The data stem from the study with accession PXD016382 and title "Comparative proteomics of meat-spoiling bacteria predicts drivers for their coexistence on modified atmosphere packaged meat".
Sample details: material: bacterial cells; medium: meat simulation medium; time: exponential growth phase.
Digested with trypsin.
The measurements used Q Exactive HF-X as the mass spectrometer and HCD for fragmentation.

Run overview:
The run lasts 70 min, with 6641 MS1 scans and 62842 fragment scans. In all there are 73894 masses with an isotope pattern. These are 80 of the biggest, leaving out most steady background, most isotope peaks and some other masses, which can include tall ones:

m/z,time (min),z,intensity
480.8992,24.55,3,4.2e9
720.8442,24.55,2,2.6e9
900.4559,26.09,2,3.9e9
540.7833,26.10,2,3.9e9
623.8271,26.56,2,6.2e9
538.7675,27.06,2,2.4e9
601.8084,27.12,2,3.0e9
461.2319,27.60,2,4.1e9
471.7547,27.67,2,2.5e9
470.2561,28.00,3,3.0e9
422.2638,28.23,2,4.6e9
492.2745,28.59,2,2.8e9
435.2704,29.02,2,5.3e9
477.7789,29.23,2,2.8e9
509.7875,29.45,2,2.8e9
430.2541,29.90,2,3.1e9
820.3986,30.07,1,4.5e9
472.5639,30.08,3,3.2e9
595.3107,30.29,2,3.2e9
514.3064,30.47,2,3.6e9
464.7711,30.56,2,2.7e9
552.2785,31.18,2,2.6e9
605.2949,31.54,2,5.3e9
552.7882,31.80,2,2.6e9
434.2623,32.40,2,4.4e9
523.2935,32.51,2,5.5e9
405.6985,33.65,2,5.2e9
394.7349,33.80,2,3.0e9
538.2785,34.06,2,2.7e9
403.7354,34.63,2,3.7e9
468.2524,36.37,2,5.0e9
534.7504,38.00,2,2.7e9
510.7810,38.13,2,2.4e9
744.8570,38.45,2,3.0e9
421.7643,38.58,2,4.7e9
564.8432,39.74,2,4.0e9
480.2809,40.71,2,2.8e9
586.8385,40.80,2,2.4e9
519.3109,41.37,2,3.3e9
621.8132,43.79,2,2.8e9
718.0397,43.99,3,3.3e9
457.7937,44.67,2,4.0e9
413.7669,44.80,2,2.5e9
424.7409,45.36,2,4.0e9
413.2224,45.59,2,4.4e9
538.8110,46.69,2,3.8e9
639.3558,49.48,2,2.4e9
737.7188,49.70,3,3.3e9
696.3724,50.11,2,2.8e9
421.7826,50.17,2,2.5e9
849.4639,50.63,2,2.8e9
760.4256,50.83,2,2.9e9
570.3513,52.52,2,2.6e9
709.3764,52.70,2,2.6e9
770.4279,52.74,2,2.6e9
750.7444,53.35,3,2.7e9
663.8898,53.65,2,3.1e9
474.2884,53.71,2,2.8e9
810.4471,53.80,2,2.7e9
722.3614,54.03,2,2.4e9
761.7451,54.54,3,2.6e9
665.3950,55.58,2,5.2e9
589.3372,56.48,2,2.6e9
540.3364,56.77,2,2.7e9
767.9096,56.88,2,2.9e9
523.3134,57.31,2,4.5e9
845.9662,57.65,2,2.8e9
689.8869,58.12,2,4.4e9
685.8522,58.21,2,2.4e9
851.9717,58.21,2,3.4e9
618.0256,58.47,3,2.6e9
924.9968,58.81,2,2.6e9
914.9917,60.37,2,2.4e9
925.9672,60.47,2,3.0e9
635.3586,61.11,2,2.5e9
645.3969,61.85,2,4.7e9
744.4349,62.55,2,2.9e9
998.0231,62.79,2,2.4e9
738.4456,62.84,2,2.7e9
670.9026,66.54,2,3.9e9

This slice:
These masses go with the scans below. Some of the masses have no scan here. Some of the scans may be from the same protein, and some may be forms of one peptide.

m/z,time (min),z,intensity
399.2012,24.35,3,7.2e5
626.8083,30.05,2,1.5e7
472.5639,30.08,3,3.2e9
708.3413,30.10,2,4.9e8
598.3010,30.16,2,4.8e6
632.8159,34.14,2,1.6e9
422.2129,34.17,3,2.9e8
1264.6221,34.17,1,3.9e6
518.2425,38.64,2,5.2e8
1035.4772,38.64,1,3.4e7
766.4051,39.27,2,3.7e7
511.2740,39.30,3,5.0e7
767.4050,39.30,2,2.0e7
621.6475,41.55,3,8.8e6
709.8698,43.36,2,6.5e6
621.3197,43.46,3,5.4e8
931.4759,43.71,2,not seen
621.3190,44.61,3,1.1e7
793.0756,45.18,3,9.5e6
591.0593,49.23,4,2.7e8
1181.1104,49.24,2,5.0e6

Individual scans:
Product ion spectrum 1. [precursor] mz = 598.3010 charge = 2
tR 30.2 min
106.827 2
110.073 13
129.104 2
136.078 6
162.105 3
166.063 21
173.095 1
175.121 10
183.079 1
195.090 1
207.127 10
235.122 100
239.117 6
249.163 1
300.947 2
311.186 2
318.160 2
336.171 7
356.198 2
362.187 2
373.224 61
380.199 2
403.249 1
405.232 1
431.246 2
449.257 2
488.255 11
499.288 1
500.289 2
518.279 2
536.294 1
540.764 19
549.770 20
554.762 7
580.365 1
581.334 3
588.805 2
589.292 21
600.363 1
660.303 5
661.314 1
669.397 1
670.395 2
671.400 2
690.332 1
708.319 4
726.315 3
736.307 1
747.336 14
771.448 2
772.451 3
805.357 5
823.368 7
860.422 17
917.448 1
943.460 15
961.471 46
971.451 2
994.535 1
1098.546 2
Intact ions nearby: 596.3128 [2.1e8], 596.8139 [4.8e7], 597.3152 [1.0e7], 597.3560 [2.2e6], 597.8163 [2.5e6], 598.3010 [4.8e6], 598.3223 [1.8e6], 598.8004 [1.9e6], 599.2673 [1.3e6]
Explained peaks: 175.121 = y1, 373.224 = y3, 488.255 = y4, 660.303 = y6, 747.336 = y7, 860.422 = y8, 961.471 = y9, 549.770 = y10++, 235.122 = b2, 336.171 = b3, 449.257 = b4, 536.294 = b5, 823.368 = b8, 356.198 = y3-NH3, 943.460 = y9-H2O, 540.764 = y10-H2O++, 318.160 = b3-H2O, 431.246 = b4-H2O, 518.279 = b5-H2O, 690.332 = b7-H2O, 805.357 = b8-H2O, 207.127 = a2, 589.292 = p-H2O++, 239.117 = int(HT), 110.073 = imm(H)
Best candidate: PHTLSGDDPTR [near certain]
Source protein: Pyruvate dehydrogenase E1 component subunit alpha (pdhA, A0AAW9K911)

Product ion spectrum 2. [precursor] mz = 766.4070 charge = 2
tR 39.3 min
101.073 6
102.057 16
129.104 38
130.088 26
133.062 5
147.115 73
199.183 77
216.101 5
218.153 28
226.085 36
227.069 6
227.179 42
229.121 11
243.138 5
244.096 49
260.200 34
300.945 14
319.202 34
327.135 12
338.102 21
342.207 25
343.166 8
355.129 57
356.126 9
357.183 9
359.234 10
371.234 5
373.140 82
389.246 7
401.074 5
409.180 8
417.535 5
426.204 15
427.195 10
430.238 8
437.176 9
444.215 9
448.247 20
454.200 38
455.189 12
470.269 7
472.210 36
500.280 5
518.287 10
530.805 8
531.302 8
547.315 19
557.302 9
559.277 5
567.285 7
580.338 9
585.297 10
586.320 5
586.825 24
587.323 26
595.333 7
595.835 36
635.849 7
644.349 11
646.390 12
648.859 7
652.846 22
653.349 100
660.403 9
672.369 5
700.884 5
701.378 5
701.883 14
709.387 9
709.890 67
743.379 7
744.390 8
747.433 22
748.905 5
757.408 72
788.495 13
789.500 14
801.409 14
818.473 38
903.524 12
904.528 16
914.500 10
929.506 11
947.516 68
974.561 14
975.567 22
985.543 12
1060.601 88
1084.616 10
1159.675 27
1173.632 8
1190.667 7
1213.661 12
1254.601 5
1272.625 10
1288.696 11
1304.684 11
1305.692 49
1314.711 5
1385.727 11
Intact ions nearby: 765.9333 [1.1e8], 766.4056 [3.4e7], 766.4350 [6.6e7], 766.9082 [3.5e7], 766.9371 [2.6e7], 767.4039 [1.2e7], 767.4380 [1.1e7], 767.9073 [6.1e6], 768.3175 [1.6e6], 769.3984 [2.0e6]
Explained peaks: 147.115 = y1, 260.200 = y2, 389.246 = y3, 518.287 = y4, 646.390 = y5, 747.433 = y6, 818.473 = y7, 947.516 = y8, 1060.601 = y9, 530.805 = y9++, 1159.675 = y10, 580.338 = y10++, 701.883 = y12++, 244.096 = b2, 373.140 = b3, 472.210 = b4, 585.297 = b5, 129.104 = y1-H2O, 130.088 = y1-NH3, 371.234 = y3-H2O, 500.280 = y4-H2O, 929.506 = y8-H2O, 1385.727 = y12-NH3, 226.085 = b2-H2O, 227.069 = b2-NH3, 355.129 = b3-H2O, 454.200 = b4-H2O, 567.285 = b5-H2O, 1254.601 = b11-H2O, 102.057 = a1, 216.101 = a2, 444.215 = a4, 757.408 = p-H2O++, 229.121 = int(EV), 243.138 = int(IE), 343.166 = int(NEV), 430.238 = int(EATK), 531.302 = y9++ iso1
Best candidate: ENEVIEATKEEIK [near certain]
Source protein: Pyruvate dehydrogenase E1 component subunit alpha (pdhA, A0AAW9K911)
Probably mixed in: ILDQSADKIVETAK (2+, m/z 765.93): 218.153 = y2, 227.179 = b2, 319.202 = y3, 342.207 = b3, 448.247 = y4, 470.269 = b4, 547.315 = y5, 557.302 = b5, 660.403 = y6, 788.495 = y7, 903.524 = y8, 974.561 = y9, 1304.684 = y12

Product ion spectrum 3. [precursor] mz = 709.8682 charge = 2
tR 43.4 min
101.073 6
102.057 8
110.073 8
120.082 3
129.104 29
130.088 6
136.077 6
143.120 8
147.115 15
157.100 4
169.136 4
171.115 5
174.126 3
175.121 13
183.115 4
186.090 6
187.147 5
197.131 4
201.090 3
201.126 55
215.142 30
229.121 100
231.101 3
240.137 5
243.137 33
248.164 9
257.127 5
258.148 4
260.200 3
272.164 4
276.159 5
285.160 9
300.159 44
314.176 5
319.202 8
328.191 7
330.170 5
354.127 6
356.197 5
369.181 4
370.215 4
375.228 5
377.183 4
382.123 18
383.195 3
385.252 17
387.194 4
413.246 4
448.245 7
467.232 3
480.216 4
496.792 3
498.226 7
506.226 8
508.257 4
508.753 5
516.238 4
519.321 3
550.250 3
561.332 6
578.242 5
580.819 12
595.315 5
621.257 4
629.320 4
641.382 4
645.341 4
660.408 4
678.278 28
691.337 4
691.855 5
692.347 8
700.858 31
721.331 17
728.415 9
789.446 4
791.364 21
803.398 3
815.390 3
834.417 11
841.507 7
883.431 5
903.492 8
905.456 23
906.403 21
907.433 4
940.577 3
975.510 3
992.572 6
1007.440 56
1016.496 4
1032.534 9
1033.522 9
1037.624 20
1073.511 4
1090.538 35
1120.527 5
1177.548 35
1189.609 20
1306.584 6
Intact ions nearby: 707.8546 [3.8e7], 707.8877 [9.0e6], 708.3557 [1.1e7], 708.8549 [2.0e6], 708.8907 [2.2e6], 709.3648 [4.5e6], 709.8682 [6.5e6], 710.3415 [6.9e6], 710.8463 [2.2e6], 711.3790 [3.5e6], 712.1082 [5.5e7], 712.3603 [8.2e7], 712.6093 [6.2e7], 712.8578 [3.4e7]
Explained peaks: 147.115 = y1, 248.164 = y2, 319.202 = y3, 448.245 = y4, 561.332 = y5, 660.408 = y6, 789.446 = y7, 903.492 = y8, 1032.534 = y9, 580.819 = y10++, 645.341 = y11++, 387.194 = b3, 516.238 = b4, 129.104 = y1-H2O, 130.088 = y1-NH3, 508.257 = y9-NH3++, 369.181 = b3-H2O, 498.226 = b4-H2O, 102.057 = a1, 231.101 = a2, 700.858 = p-H2O++
Best candidate: EEKENEVIEATK [very likely]
Source protein: Pyruvate dehydrogenase E1 component subunit alpha (pdhA, A0AAW9K911)

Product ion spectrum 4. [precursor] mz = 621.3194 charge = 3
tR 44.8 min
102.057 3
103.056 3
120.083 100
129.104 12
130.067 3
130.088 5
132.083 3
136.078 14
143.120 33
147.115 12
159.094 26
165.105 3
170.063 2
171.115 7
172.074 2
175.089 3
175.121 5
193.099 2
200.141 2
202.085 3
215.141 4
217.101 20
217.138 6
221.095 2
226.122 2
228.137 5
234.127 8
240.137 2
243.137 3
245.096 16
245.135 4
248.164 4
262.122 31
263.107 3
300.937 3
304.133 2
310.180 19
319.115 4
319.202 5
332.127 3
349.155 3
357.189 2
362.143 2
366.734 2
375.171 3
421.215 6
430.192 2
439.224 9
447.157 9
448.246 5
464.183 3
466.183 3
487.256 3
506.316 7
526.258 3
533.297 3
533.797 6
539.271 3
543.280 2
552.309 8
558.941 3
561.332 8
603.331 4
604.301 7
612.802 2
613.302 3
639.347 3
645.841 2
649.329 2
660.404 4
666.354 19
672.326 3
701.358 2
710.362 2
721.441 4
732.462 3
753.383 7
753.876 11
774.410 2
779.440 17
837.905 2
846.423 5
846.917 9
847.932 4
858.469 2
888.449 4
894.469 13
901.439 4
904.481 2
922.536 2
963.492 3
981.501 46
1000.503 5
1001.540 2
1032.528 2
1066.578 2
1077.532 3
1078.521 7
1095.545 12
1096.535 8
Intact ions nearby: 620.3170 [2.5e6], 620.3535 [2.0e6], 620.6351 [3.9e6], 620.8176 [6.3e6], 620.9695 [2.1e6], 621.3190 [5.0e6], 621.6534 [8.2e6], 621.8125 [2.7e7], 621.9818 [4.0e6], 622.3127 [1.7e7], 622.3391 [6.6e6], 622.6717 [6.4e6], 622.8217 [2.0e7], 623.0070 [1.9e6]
Relative to scan 3, this peptide measures about 443.21 Da heavier. The peaks in common include that scan's y1, y2, y3, y4, y5, y6 and y9.
Explained peaks: 147.115 = y1, 248.164 = y2, 319.202 = y3, 448.246 = y4, 561.332 = y5, 660.404 = y6, 1032.528 = y9, 753.383 = y13++, 846.423 = y14++, 171.115 = b2, 129.104 = y1-H2O, 130.088 = y1-NH3, 701.358 = y12-NH3++, 837.905 = y14-NH3++, 143.120 = a2, 102.057 = imm(E), 159.094 = imm(W)
Best candidate: GIWSEEKENEVIEATK [near certain]
Source protein: Pyruvate dehydrogenase E1 component subunit alpha (pdhA, A0AAW9K911)
Probably mixed in: FNSDINLEYK (2+, m/z 621.81): 262.122 = b2, 310.180 = y2, 349.155 = b3, 439.224 = y3, 464.183 = b4, 552.309 = y4, 666.354 = y5, 779.440 = y6, 894.469 = y7, 981.501 = y8, 1095.545 = y9

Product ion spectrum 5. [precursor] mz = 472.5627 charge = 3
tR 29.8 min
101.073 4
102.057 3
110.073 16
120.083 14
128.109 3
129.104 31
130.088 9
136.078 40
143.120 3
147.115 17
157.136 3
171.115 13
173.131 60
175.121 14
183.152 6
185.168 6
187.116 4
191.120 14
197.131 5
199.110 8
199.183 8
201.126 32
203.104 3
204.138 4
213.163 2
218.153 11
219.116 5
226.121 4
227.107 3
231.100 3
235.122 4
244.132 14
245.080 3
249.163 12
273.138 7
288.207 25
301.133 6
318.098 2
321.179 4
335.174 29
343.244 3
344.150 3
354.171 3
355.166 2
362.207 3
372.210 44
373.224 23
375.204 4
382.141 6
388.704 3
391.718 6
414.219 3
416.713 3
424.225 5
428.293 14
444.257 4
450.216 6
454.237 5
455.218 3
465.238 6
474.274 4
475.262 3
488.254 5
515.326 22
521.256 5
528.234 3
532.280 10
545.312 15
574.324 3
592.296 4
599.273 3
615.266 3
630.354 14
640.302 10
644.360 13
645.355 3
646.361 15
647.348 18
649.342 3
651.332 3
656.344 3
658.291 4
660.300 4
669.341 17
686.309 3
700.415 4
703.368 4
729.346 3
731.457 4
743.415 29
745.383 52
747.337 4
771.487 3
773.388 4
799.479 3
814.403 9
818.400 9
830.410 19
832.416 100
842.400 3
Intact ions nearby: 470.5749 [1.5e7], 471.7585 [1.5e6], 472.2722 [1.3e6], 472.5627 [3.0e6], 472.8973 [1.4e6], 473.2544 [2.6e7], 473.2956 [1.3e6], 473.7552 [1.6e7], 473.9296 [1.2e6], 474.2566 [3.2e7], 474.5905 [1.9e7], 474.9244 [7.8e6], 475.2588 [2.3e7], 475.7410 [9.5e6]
Compared with scan 1, the neutral mass is about 220.08 Da heavier. Recurring here: that scan's y1, y3, y4, y6 and y7. Moved by the same mass: that scan's b4 to 669.341 (b6 here).
Explained peaks: 175.121 = y1, 373.224 = y3, 187.116 = y3++, 488.254 = y4, 660.300 = y6, 747.337 = y7, 455.218 = b4, 669.341 = b6, 335.174 = b6++, 842.400 = y8-H2O, 651.332 = b6-H2O, 110.073 = imm(H), 136.078 = imm(Y)
Best candidate: YGPHTLSGDDPTR [very likely]
Source protein: Pyruvate dehydrogenase E1 component subunit alpha (pdhA, A0AAW9K911)

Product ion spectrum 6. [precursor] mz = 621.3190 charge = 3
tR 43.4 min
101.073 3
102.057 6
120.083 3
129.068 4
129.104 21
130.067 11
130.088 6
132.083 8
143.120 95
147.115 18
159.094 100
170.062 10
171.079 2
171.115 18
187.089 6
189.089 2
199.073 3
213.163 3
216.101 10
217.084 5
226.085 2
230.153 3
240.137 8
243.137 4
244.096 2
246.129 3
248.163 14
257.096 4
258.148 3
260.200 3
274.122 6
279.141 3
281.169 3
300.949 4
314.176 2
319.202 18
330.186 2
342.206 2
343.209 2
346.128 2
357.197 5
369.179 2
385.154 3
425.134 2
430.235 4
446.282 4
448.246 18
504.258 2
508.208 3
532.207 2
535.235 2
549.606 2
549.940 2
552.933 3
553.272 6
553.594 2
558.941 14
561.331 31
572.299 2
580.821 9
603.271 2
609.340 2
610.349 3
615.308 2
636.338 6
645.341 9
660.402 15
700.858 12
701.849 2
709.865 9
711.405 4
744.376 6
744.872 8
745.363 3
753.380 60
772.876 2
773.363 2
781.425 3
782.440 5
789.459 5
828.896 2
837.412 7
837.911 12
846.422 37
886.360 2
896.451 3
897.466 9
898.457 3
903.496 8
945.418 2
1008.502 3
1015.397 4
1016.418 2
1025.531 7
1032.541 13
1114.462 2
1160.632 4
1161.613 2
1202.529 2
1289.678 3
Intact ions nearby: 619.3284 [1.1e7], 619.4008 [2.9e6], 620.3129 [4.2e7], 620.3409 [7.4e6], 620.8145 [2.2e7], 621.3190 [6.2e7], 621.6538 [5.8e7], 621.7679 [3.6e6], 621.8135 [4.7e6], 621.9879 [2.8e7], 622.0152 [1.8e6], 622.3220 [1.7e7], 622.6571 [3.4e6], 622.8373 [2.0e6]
The same precursor as scan 4. Shared peaks include scan 4's y2, y3, y4, y5, y6, y9, y13++ and y14++.
Explained peaks: 147.115 = y1, 248.163 = y2, 319.202 = y3, 448.246 = y4, 561.331 = y5, 281.169 = y5++, 660.402 = y6, 903.496 = y8, 1032.541 = y9, 1160.632 = y10, 580.821 = y10++, 1289.678 = y11, 645.341 = y11++, 709.865 = y12++, 753.380 = y13++, 846.422 = y14++, 171.115 = b2, 357.197 = b3, 129.104 = y1-H2O, 130.088 = y1-NH3, 230.153 = y2-H2O, 430.235 = y4-H2O, 636.338 = y11-H2O++, 700.858 = y12-H2O++, 744.376 = y13-H2O++, 744.872 = y13-NH3++, 837.412 = y14-H2O++, 837.911 = y14-NH3++, 143.120 = a2, 189.089 = int(SE-CO), 199.073 = int(SE-H2O), 213.163 = int(VI), 216.101 = int(EN-CO), 217.084 = int(SE), 226.085 = int(EN-H2O), 240.137 = int(EK-H2O), 243.137 = int(IE), 244.096 = int(EN), 246.129 = int(WS-CO), 258.148 = int(EK), 274.122 = int(WS), 314.176 = int(IEA), 342.206 = int(EVI), 346.128 = int(SEE), 532.207 = int(WSEE), 102.057 = imm(E), 159.094 = imm(W)
Best candidate: GIWSEEKENEVIEATK [near certain]
Source protein: Pyruvate dehydrogenase E1 component subunit alpha (pdhA, A0AAW9K911)

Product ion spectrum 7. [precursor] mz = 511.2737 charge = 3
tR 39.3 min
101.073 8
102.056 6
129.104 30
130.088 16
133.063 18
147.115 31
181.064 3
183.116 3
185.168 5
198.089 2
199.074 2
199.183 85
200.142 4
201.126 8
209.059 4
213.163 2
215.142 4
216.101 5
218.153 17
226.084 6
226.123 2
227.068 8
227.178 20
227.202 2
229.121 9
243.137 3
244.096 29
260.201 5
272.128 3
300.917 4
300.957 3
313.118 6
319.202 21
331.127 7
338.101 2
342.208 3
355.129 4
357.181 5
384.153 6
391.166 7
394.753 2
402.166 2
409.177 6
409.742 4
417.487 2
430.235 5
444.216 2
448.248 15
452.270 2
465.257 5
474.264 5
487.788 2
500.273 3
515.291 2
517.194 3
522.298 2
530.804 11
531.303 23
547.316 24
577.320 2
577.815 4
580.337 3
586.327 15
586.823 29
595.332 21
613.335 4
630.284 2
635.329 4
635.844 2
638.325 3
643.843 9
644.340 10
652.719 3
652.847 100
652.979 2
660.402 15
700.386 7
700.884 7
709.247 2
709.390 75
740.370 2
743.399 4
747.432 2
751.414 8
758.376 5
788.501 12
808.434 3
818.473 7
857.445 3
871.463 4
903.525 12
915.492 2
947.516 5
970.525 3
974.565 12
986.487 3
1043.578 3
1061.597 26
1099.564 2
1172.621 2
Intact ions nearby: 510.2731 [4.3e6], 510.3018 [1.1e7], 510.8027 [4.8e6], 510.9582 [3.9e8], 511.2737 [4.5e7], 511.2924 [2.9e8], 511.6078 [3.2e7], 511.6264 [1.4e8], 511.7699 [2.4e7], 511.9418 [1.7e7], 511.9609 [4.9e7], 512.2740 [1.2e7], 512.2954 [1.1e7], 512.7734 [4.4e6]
The same neutral mass as scan 2, at another charge and at about the same time. The peaks in common include scan 2's b2, y1, y2, y6, y7, y8, y9++ and y10++.
Explained peaks: 147.115 = y1, 260.201 = y2, 747.432 = y6, 818.473 = y7, 409.742 = y7++, 947.516 = y8, 474.264 = y8++, 530.804 = y9++, 580.337 = y10++, 244.096 = b2, 129.104 = y1-H2O, 130.088 = y1-NH3, 500.273 = y4-H2O, 465.257 = y8-H2O++, 1043.578 = y9-NH3, 522.298 = y9-NH3++, 226.084 = b2-H2O, 227.068 = b2-NH3, 355.129 = b3-H2O, 102.056 = a1, 216.101 = a2
Best candidate: ENEVIEATKEEIK [near certain]
Source protein: Pyruvate dehydrogenase E1 component subunit alpha (pdhA, A0AAW9K911)
Probably mixed in: ILDQSADKIVETAK (3+, m/z 510.96): 218.153 = y2, 227.178 = b2, 319.202 = y3, 342.208 = b3, 448.248 = y4, 547.316 = y5, 660.402 = y6, 788.501 = y7, 871.463 = b8, 903.525 = y8, 974.565 = y9, 1061.597 = y10

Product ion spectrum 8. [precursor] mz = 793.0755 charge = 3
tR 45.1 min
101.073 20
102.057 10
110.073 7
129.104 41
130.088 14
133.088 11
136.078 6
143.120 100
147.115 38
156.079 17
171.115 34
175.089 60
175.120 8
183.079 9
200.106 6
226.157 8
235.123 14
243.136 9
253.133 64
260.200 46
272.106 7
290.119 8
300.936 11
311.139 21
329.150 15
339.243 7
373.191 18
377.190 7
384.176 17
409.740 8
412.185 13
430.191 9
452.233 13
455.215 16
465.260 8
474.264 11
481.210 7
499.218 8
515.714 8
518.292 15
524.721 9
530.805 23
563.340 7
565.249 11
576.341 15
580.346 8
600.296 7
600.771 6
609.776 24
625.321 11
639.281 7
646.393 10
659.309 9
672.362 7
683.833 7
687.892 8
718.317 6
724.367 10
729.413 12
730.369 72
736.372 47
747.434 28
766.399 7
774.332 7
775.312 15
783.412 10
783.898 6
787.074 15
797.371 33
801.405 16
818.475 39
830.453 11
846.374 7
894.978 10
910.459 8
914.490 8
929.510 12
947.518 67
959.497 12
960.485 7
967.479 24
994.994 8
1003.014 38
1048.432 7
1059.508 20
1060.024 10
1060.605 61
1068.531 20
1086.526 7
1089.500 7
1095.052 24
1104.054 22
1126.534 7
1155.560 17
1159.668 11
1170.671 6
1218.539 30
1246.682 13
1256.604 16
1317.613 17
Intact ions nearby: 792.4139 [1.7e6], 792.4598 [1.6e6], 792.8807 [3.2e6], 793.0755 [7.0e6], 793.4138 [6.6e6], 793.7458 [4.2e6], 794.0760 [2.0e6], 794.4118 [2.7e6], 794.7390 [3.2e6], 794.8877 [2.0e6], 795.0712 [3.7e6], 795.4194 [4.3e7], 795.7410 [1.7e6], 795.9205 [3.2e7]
Against scan 4, the neutral mass is about 515.27 Da heavier. Recurring here: that scan's b2 and y1. Shifted by that mass, divided by the ion's charge: scan 4's y14++ to 1104.054 (y18++ here).
Explained peaks: 147.115 = y1, 260.200 = y2, 518.292 = y4, 646.393 = y5, 747.434 = y6, 818.475 = y7, 409.740 = y7++, 947.518 = y8, 474.264 = y8++, 1060.605 = y9, 530.805 = y9++, 1159.668 = y10, 580.346 = y10++, 766.399 = y13++, 830.453 = y14++, 894.978 = y15++, 959.497 = y16++, 1003.014 = y17++, 1104.054 = y18++, 736.372 = y18+++, 171.115 = b2, 373.191 = b3, 718.317 = b6, 1089.500 = b9, 1218.539 = b10, 609.776 = b10++, 1317.613 = b11, 659.309 = b11++, 994.994 = b17++, 1059.508 = b18++, 129.104 = y1-H2O, 130.088 = y1-NH3, 929.510 = y8-H2O, 465.260 = y8-H2O++, 1095.052 = y18-H2O++, 600.771 = b10-H2O++, 143.120 = a2, 787.074 = p-H2O+++, 243.136 = int(IE), 272.106 = int(W[Oxidation]S-H2O), 290.119 = int(W[Oxidation]S), 102.057 = imm(E)
Best candidate: GIW[Oxidation]SEEKENEVIEATKEEIK [very likely]
Source protein: Pyruvate dehydrogenase E1 component subunit alpha (pdhA, A0AAW9K911)

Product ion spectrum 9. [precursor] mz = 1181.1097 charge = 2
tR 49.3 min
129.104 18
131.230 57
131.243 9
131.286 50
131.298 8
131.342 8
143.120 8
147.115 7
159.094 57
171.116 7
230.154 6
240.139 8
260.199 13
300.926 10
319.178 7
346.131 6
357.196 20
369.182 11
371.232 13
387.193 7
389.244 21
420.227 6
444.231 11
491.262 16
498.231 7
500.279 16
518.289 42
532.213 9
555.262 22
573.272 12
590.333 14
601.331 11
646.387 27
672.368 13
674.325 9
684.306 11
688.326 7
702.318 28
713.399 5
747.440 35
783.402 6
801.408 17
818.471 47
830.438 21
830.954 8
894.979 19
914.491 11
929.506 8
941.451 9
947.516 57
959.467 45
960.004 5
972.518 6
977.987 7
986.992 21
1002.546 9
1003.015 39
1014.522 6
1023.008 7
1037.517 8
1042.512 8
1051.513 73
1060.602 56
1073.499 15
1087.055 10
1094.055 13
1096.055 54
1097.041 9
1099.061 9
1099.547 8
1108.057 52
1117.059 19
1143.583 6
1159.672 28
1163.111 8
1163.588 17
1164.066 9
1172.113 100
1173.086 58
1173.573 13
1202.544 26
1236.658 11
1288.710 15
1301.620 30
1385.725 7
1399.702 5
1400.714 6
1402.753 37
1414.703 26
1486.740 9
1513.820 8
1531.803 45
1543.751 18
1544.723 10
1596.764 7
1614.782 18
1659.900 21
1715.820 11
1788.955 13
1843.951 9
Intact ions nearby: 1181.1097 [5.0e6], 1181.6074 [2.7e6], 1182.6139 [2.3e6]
Against scan 8, this peptide measures about 16.00 Da lighter. The peaks in common include scan 8's y5, y6, y7, y8, y9, y10, y15++ and y17++. Shifted by that mass: scan 8's b3 to 357.196, b6 to 702.318, b9 to 1073.499, b10 to 1202.544, b11 to 1301.620.
Explained peaks: 147.115 = y1, 260.199 = y2, 389.244 = y3, 518.289 = y4, 646.387 = y5, 747.440 = y6, 818.471 = y7, 947.516 = y8, 1060.602 = y9, 1159.672 = y10, 1288.710 = y11, 1402.753 = y12, 1531.803 = y13, 1659.900 = y14, 1788.955 = y15, 894.979 = y15++, 1003.015 = y17++, 1096.055 = y18++, 171.116 = b2, 357.196 = b3, 444.231 = b4, 573.272 = b5, 702.318 = b6, 959.467 = b8, 1073.499 = b9, 1202.544 = b10, 1301.620 = b11, 1414.703 = b12, 1543.751 = b13, 1614.782 = b14, 1715.820 = b15, 1843.951 = b16, 986.992 = b17++, 1051.513 = b18++, 1108.057 = b19++, 129.104 = y1-H2O, 371.232 = y3-H2O, 500.279 = y4-H2O, 929.506 = y8-H2O, 1385.725 = y12-NH3, 1087.055 = y18-H2O++, 1143.583 = y19-H2O++, 555.262 = b5-H2O, 684.306 = b6-H2O, 941.451 = b8-H2O, 1596.764 = b14-H2O, 977.987 = b17-H2O++, 1042.512 = b18-H2O++, 1099.061 = b19-H2O++, 1099.547 = b19-NH3++, 143.120 = a2, 674.325 = a6, 1172.113 = p-H2O++, 230.154 = int(TK), 346.131 = int(SEE), 369.182 = int(EEK-H2O), 387.193 = int(EEK), 532.213 = int(WSEE), 159.094 = imm(W)
Best candidate: GIWSEEKENEVIEATKEEIK [near certain]
Source protein: Pyruvate dehydrogenase E1 component subunit alpha (pdhA, A0AAW9K911)

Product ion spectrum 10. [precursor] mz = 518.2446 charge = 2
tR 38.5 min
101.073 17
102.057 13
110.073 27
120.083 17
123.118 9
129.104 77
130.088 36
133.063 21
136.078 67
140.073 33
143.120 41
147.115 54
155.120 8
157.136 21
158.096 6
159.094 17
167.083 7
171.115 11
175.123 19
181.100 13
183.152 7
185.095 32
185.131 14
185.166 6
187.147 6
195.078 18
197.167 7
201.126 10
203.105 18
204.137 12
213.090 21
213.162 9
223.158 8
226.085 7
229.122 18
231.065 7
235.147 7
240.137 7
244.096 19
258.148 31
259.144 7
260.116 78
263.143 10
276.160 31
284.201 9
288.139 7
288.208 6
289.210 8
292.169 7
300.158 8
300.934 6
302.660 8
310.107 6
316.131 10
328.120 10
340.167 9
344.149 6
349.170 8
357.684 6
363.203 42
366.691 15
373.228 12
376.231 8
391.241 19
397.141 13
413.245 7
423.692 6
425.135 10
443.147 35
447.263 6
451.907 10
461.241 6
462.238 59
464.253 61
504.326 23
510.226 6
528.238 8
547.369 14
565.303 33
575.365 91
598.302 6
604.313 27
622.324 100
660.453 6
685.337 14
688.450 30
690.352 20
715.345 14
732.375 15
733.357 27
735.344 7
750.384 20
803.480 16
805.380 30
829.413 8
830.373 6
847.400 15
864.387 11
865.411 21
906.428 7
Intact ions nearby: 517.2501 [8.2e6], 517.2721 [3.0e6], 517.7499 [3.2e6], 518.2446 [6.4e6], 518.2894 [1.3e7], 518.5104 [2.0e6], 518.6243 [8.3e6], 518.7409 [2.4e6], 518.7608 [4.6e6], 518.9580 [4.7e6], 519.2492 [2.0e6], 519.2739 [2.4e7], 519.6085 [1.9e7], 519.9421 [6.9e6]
Explained peaks: 147.115 = y1, 276.160 = y2, 462.238 = y3, 690.352 = y5, 805.380 = y6, 906.428 = y7, 129.104 = y1-H2O, 130.088 = y1-NH3, 258.148 = y2-H2O, 213.090 = b2-H2O, 328.120 = b3-H2O, 443.147 = b4-H2O, 102.057 = a1, 203.105 = a2, 344.149 = int(DDI), 159.094 = imm(W)
Best candidate: ETDDIWEK [near certain]
Source protein: Pyruvate dehydrogenase E1 component subunit alpha (pdhA, A0AAW9K911)
Probably mixed in: KYVLAIDQGTTSTR (3+, m/z 518.29): 292.169 = b2, 363.203 = y3, 391.241 = b3, 464.253 = y4, 504.326 = b4, 565.303 = y5, 575.365 = b5, 622.324 = y6, 688.450 = b6, 750.384 = y7, 865.411 = y8

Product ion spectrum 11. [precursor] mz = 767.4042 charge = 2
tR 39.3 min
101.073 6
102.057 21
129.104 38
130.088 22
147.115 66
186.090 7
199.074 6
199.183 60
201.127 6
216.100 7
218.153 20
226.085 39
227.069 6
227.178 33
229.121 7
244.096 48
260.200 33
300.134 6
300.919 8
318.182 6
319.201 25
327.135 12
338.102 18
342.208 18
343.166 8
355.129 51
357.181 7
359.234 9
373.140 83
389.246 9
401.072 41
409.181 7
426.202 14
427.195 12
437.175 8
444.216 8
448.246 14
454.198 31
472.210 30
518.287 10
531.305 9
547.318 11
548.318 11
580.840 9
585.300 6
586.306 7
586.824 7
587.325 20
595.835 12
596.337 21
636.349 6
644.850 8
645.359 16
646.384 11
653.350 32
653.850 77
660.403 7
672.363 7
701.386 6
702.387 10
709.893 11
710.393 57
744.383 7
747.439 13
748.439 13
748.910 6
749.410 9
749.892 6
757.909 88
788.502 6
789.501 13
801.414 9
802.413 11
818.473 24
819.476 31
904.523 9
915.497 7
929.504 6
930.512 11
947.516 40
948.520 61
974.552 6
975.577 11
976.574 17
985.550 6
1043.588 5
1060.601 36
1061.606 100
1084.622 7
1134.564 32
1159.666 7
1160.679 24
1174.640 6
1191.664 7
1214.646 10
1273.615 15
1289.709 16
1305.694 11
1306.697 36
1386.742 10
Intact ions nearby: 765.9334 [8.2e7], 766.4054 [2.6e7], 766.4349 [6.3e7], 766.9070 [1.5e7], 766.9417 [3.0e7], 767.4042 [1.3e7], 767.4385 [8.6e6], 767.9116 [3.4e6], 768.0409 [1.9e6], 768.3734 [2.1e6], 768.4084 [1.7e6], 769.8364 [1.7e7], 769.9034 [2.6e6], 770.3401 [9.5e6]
Explained peaks: 147.115 = y1, 260.200 = y2, 389.246 = y3, 518.287 = y4, 646.384 = y5, 747.439 = y6, 818.473 = y7, 947.516 = y8, 1060.601 = y9, 1159.666 = y10, 244.096 = b2, 373.140 = b3, 472.210 = b4, 585.300 = b5, 129.104 = y1-H2O, 130.088 = y1-NH3, 929.504 = y8-H2O, 636.349 = y11-NH3++, 226.085 = b2-H2O, 227.069 = b2-NH3, 355.129 = b3-H2O, 454.198 = b4-H2O, 102.057 = a1, 216.100 = a2, 444.216 = a4, 342.208 = int(EVI), 343.166 = int(NEV), 586.306 = b5 iso1, 748.439 = y6 iso1, 819.476 = y7 iso1, 930.512 = y8-H2O iso1, 948.520 = y8 iso1, 1061.606 = y9 iso1, 1160.679 = y10 iso1
Best candidate: ENEVIEATKEEIK at M+2 [very likely]
Source protein: Pyruvate dehydrogenase E1 component subunit alpha (pdhA, A0AAW9K911)

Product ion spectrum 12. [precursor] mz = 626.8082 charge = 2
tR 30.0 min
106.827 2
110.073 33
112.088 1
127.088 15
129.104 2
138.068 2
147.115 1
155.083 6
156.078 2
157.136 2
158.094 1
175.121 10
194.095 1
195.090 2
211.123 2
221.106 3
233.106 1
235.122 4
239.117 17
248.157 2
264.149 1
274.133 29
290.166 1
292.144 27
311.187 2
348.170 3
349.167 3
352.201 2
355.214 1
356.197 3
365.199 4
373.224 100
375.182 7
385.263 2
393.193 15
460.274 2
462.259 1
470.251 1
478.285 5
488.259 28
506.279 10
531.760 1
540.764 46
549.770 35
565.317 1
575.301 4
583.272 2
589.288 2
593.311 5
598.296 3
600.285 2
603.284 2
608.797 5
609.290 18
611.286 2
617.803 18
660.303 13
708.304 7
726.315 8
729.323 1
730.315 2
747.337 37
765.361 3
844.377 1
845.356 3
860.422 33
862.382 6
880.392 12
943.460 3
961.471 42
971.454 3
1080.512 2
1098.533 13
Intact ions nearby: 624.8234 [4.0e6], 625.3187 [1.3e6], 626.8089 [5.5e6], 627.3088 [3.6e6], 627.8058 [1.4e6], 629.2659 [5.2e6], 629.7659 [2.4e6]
Against scan 1, this peptide measures about 57.01 Da heavier. Shared peaks include that scan's y1, y3, y6, y7, y8, y9 and y10++. Shifted by that mass: that scan's b2 to 292.144 (b3 here), b3 to 393.193 (b4 here), b4 to 506.279 (b5 here), b5 to 593.311 (b6 here), b8 to 880.392 (b9 here).
Explained peaks: 175.121 = y1, 373.224 = y3, 603.284 = y5, 660.303 = y6, 747.337 = y7, 860.422 = y8, 961.471 = y9, 1098.533 = y10, 549.770 = y10++, 598.296 = y11++, 155.083 = b2, 292.144 = b3, 393.193 = b4, 506.279 = b5, 593.311 = b6, 765.361 = b8, 880.392 = b9, 158.094 = y1-NH3, 355.214 = y3-H2O, 356.197 = y3-NH3, 729.323 = y7-H2O, 730.315 = y7-NH3, 943.460 = y9-H2O, 1080.512 = y10-H2O, 540.764 = y10-H2O++, 589.288 = y11-H2O++, 274.133 = b3-H2O, 375.182 = b4-H2O, 575.301 = b6-H2O, 862.382 = b9-H2O, 127.088 = a2, 264.149 = a3, 365.199 = a4, 478.285 = a5, 565.317 = a6, 617.803 = p-H2O++, 211.123 = int(HT-CO), 221.106 = int(HT-H2O), 235.122 = int(PH), 239.117 = int(HT), 352.201 = int(HTL), 110.073 = imm(H), 112.088 = imm(R-NH3)
Best candidate: GPHTLSGDDPTR [near certain]
Source protein: Pyruvate dehydrogenase E1 component subunit alpha (pdhA, A0AAW9K911)

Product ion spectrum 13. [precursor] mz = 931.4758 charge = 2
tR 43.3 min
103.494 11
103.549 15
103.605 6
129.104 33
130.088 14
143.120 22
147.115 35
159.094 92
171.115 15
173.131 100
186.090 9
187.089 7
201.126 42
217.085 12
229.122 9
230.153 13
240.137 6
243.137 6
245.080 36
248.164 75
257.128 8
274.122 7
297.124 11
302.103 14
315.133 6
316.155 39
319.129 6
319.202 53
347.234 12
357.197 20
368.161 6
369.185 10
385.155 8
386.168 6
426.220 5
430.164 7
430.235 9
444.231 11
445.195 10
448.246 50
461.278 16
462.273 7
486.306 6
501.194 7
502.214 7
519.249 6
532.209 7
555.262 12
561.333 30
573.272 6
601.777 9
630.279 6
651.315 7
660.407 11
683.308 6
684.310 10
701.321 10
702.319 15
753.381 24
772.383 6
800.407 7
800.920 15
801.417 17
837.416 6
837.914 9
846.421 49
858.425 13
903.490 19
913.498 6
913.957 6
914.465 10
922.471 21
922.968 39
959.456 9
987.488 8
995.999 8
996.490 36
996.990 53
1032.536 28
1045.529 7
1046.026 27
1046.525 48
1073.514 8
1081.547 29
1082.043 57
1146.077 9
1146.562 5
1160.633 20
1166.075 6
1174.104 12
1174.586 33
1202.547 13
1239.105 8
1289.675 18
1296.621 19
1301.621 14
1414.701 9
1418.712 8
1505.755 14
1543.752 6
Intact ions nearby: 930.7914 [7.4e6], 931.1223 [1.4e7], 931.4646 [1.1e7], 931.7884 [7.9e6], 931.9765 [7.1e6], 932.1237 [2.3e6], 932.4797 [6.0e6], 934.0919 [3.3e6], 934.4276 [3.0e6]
The same neutral mass as scan 4, at another charge. The peaks in common include scan 4's y2, y3, y4, y5, y6, y9, y13++ and y14++.
Explained peaks: 147.115 = y1, 248.164 = y2, 319.202 = y3, 448.246 = y4, 561.333 = y5, 660.407 = y6, 903.490 = y8, 1032.536 = y9, 1160.633 = y10, 1289.675 = y11, 1418.712 = y12, 1505.755 = y13, 753.381 = y13++, 846.421 = y14++, 171.115 = b2, 357.197 = b3, 444.231 = b4, 573.272 = b5, 702.319 = b6, 959.456 = b8, 1073.514 = b9, 1202.547 = b10, 601.777 = b10++, 1301.621 = b11, 651.315 = b11++, 1414.701 = b12, 1543.752 = b13, 772.383 = b13++, 858.425 = b15++, 129.104 = y1-H2O, 130.088 = y1-NH3, 230.153 = y2-H2O, 430.235 = y4-H2O, 837.416 = y14-H2O++, 837.914 = y14-NH3++, 426.220 = b4-H2O, 555.262 = b5-H2O, 684.310 = b6-H2O, 143.120 = a2, 922.471 = p-H2O++, 922.968 = p-NH3++, 217.085 = int(SE), 229.122 = int(EV), 243.137 = int(IE), 274.122 = int(WS), 532.209 = int(WSEE), 159.094 = imm(W)
Best candidate: GIWSEEKENEVIEATK [near certain]
Source protein: Pyruvate dehydrogenase E1 component subunit alpha (pdhA, A0AAW9K911)
Probably mixed in: SLDEGQAVEFDTEEGNRGPQAVNVTK (3+, m/z 930.79): 201.126 = b2, 316.155 = b3, 347.234 = y3, 445.195 = b4, 461.278 = y4, 630.279 = b6, 701.321 = b7

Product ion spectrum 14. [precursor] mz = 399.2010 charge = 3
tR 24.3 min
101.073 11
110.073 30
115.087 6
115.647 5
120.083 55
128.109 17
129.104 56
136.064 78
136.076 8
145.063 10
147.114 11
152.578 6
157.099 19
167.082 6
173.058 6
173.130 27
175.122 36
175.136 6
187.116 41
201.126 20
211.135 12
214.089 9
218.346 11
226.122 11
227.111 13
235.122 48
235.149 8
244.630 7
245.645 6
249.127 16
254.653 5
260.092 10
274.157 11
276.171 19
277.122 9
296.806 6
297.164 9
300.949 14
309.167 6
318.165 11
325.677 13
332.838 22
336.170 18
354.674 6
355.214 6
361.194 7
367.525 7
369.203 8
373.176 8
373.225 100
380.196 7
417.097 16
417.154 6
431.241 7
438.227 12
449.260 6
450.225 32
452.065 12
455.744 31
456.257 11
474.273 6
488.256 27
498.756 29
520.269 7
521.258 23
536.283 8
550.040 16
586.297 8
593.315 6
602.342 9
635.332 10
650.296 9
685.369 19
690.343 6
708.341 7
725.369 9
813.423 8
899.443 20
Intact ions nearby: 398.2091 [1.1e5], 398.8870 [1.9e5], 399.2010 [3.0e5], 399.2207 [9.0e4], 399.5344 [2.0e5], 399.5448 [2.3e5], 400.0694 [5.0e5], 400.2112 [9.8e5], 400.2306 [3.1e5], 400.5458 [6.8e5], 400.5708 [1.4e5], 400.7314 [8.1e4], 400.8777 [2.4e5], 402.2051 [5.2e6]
Same neutral mass as scan 1, at another charge, but 6 min earlier. The peaks in common include scan 1's b2, b3, b4, b5, y1, y3 and y4.
Explained peaks: 175.122 = y1, 276.171 = y2, 373.225 = y3, 187.116 = y3++, 488.256 = y4, 244.630 = y4++, 235.122 = b2, 336.170 = b3, 449.260 = b4, 536.283 = b5, 593.315 = b6, 297.164 = b6++, 708.341 = b7, 354.674 = b7++, 355.214 = y3-H2O, 318.165 = b3-H2O, 431.241 = b4-H2O, 260.092 = int(SGD), 373.176 = int(LSGD), 110.073 = imm(H)
Best candidate: PHTLSGDDPTR [near certain]
Source protein: Pyruvate dehydrogenase E1 component subunit alpha (pdhA, A0AAW9K911)

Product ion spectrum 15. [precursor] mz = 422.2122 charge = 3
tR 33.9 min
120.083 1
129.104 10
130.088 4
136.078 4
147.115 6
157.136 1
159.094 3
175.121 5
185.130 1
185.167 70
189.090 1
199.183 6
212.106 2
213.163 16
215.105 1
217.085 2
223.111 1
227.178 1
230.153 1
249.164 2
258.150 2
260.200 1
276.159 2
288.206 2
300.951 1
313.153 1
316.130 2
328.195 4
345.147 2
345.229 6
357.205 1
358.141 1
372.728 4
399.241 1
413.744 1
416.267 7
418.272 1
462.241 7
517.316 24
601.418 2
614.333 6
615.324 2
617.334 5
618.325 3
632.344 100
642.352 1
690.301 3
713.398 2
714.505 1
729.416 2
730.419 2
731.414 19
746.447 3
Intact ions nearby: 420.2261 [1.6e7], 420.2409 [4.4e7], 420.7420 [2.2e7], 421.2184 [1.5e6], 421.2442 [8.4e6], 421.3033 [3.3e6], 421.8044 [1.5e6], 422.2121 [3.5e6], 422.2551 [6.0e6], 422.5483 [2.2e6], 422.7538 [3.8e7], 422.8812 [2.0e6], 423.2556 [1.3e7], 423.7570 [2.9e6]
Against scan 10, this peptide measures about 229.14 Da heavier. The peaks in common include that scan's y1, y2 and y3.
Explained peaks: 147.115 = y1, 276.159 = y2, 462.241 = y3, 230.153 = b2, 690.301 = b6, 129.104 = y1-H2O, 130.088 = y1-NH3, 258.150 = y2-H2O, 223.111 = y3-NH3++, 159.094 = imm(W)
Best candidate: TKETDDIWEK [very likely]
Source protein: Pyruvate dehydrogenase E1 component subunit alpha (pdhA, A0AAW9K911)

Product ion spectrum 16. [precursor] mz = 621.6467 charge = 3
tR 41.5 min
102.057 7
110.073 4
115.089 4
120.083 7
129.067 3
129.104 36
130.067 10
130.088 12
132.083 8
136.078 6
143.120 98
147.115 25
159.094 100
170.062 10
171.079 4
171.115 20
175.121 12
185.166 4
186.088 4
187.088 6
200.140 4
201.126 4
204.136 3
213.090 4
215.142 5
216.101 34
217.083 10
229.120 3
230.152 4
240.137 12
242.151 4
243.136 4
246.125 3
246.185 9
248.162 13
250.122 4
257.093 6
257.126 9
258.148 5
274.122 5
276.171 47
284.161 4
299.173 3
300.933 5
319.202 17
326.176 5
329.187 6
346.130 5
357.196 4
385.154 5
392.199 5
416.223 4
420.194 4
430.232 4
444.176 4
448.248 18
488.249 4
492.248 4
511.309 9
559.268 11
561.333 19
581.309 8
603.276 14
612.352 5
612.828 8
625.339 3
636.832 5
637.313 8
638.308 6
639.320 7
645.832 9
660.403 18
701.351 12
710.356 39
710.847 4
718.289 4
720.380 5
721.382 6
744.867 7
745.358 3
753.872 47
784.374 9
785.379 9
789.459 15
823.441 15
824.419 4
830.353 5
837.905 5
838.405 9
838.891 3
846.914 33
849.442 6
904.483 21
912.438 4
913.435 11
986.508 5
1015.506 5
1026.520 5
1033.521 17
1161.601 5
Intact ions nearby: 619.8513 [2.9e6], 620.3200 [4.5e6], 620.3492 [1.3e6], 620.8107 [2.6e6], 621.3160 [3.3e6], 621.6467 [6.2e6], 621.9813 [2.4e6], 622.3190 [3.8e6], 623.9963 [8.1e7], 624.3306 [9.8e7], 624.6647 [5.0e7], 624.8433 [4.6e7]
Compared with scan 13, the neutral mass is about 0.98 Da heavier. Recurring here: that scan's b2, b3, y1, y2, y3, y4, y5 and y6. Shifted by that mass, divided by the ion's charge: scan 13's y8 to 904.483, y9 to 1033.521, y13++ to 753.872, y14++ to 846.914.
Explained peaks: 147.115 = y1, 248.162 = y2, 319.202 = y3, 448.248 = y4, 561.333 = y5, 660.403 = y6, 904.483 = y8, 1033.521 = y9, 581.309 = y10++, 645.832 = y11++, 710.356 = y12++, 753.872 = y13++, 846.914 = y14++, 171.115 = b2, 357.196 = b3, 129.104 = y1-H2O, 130.088 = y1-NH3, 230.152 = y2-H2O, 430.232 = y4-H2O, 1015.506 = y9-H2O, 636.832 = y11-H2O++, 637.313 = y11-NH3++, 701.351 = y12-H2O++, 744.867 = y13-H2O++, 745.358 = y13-NH3++, 837.905 = y14-H2O++, 838.405 = y14-NH3++, 143.120 = a2, 201.126 = int(EV-CO), 215.142 = int(IE-CO), 217.083 = int(SE), 229.120 = int(EV), 240.137 = int(EK-H2O), 243.136 = int(IE), 246.125 = int(WS-CO), 258.148 = int(EK), 274.122 = int(WS), 346.130 = int(SEE), 102.057 = imm(E), 159.094 = imm(W)
Best candidate: GIWSEEKEN[Deamidated]EVIEATK [near certain]
Source protein: Pyruvate dehydrogenase E1 component subunit alpha (pdhA, A0AAW9K911)

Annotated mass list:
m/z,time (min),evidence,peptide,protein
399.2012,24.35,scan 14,PHTLSGDDPTR,pdhA
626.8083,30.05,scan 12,GPHTLSGDDPTR,pdhA
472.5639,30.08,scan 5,YGPHTLSGDDPTR,pdhA
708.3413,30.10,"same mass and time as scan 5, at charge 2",YGPHTLSGDDPTR,pdhA
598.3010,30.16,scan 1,PHTLSGDDPTR,pdhA
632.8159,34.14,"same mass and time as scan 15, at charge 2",TKETDDIWEK,pdhA
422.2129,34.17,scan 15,TKETDDIWEK,pdhA
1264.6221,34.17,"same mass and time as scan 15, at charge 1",TKETDDIWEK,pdhA
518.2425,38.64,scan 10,ETDDIWEK,pdhA
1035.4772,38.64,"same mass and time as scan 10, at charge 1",ETDDIWEK,pdhA
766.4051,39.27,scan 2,ENEVIEATKEEIK,pdhA
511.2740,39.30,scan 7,ENEVIEATKEEIK,pdhA
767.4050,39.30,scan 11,ENEVIEATKEEIK at M+2,pdhA
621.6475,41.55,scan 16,GIWSEEKEN[Deamidated]EVIEATK,pdhA
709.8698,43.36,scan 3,EEKENEVIEATK,pdhA
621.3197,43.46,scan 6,GIWSEEKENEVIEATK,pdhA
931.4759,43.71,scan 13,GIWSEEKENEVIEATK,pdhA
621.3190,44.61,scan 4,GIWSEEKENEVIEATK,pdhA
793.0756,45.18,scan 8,GIW[Oxidation]SEEKENEVIEATKEEIK,pdhA
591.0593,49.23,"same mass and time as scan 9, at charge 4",GIWSEEKENEVIEATKEEIK,pdhA
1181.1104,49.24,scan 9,GIWSEEKENEVIEATKEEIK,pdhA

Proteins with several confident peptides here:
- Scans 1, 2, 3, 4, 5, 6, 7, 8, 9, 10, 11, 12, 13, 14, 15 and 16: 9 peptides of Pyruvate dehydrogenase E1 component subunit alpha (pdhA, A0AAW9K911). These scans cover residues 270-282, 285-294 and 309-328 of its 370 residues.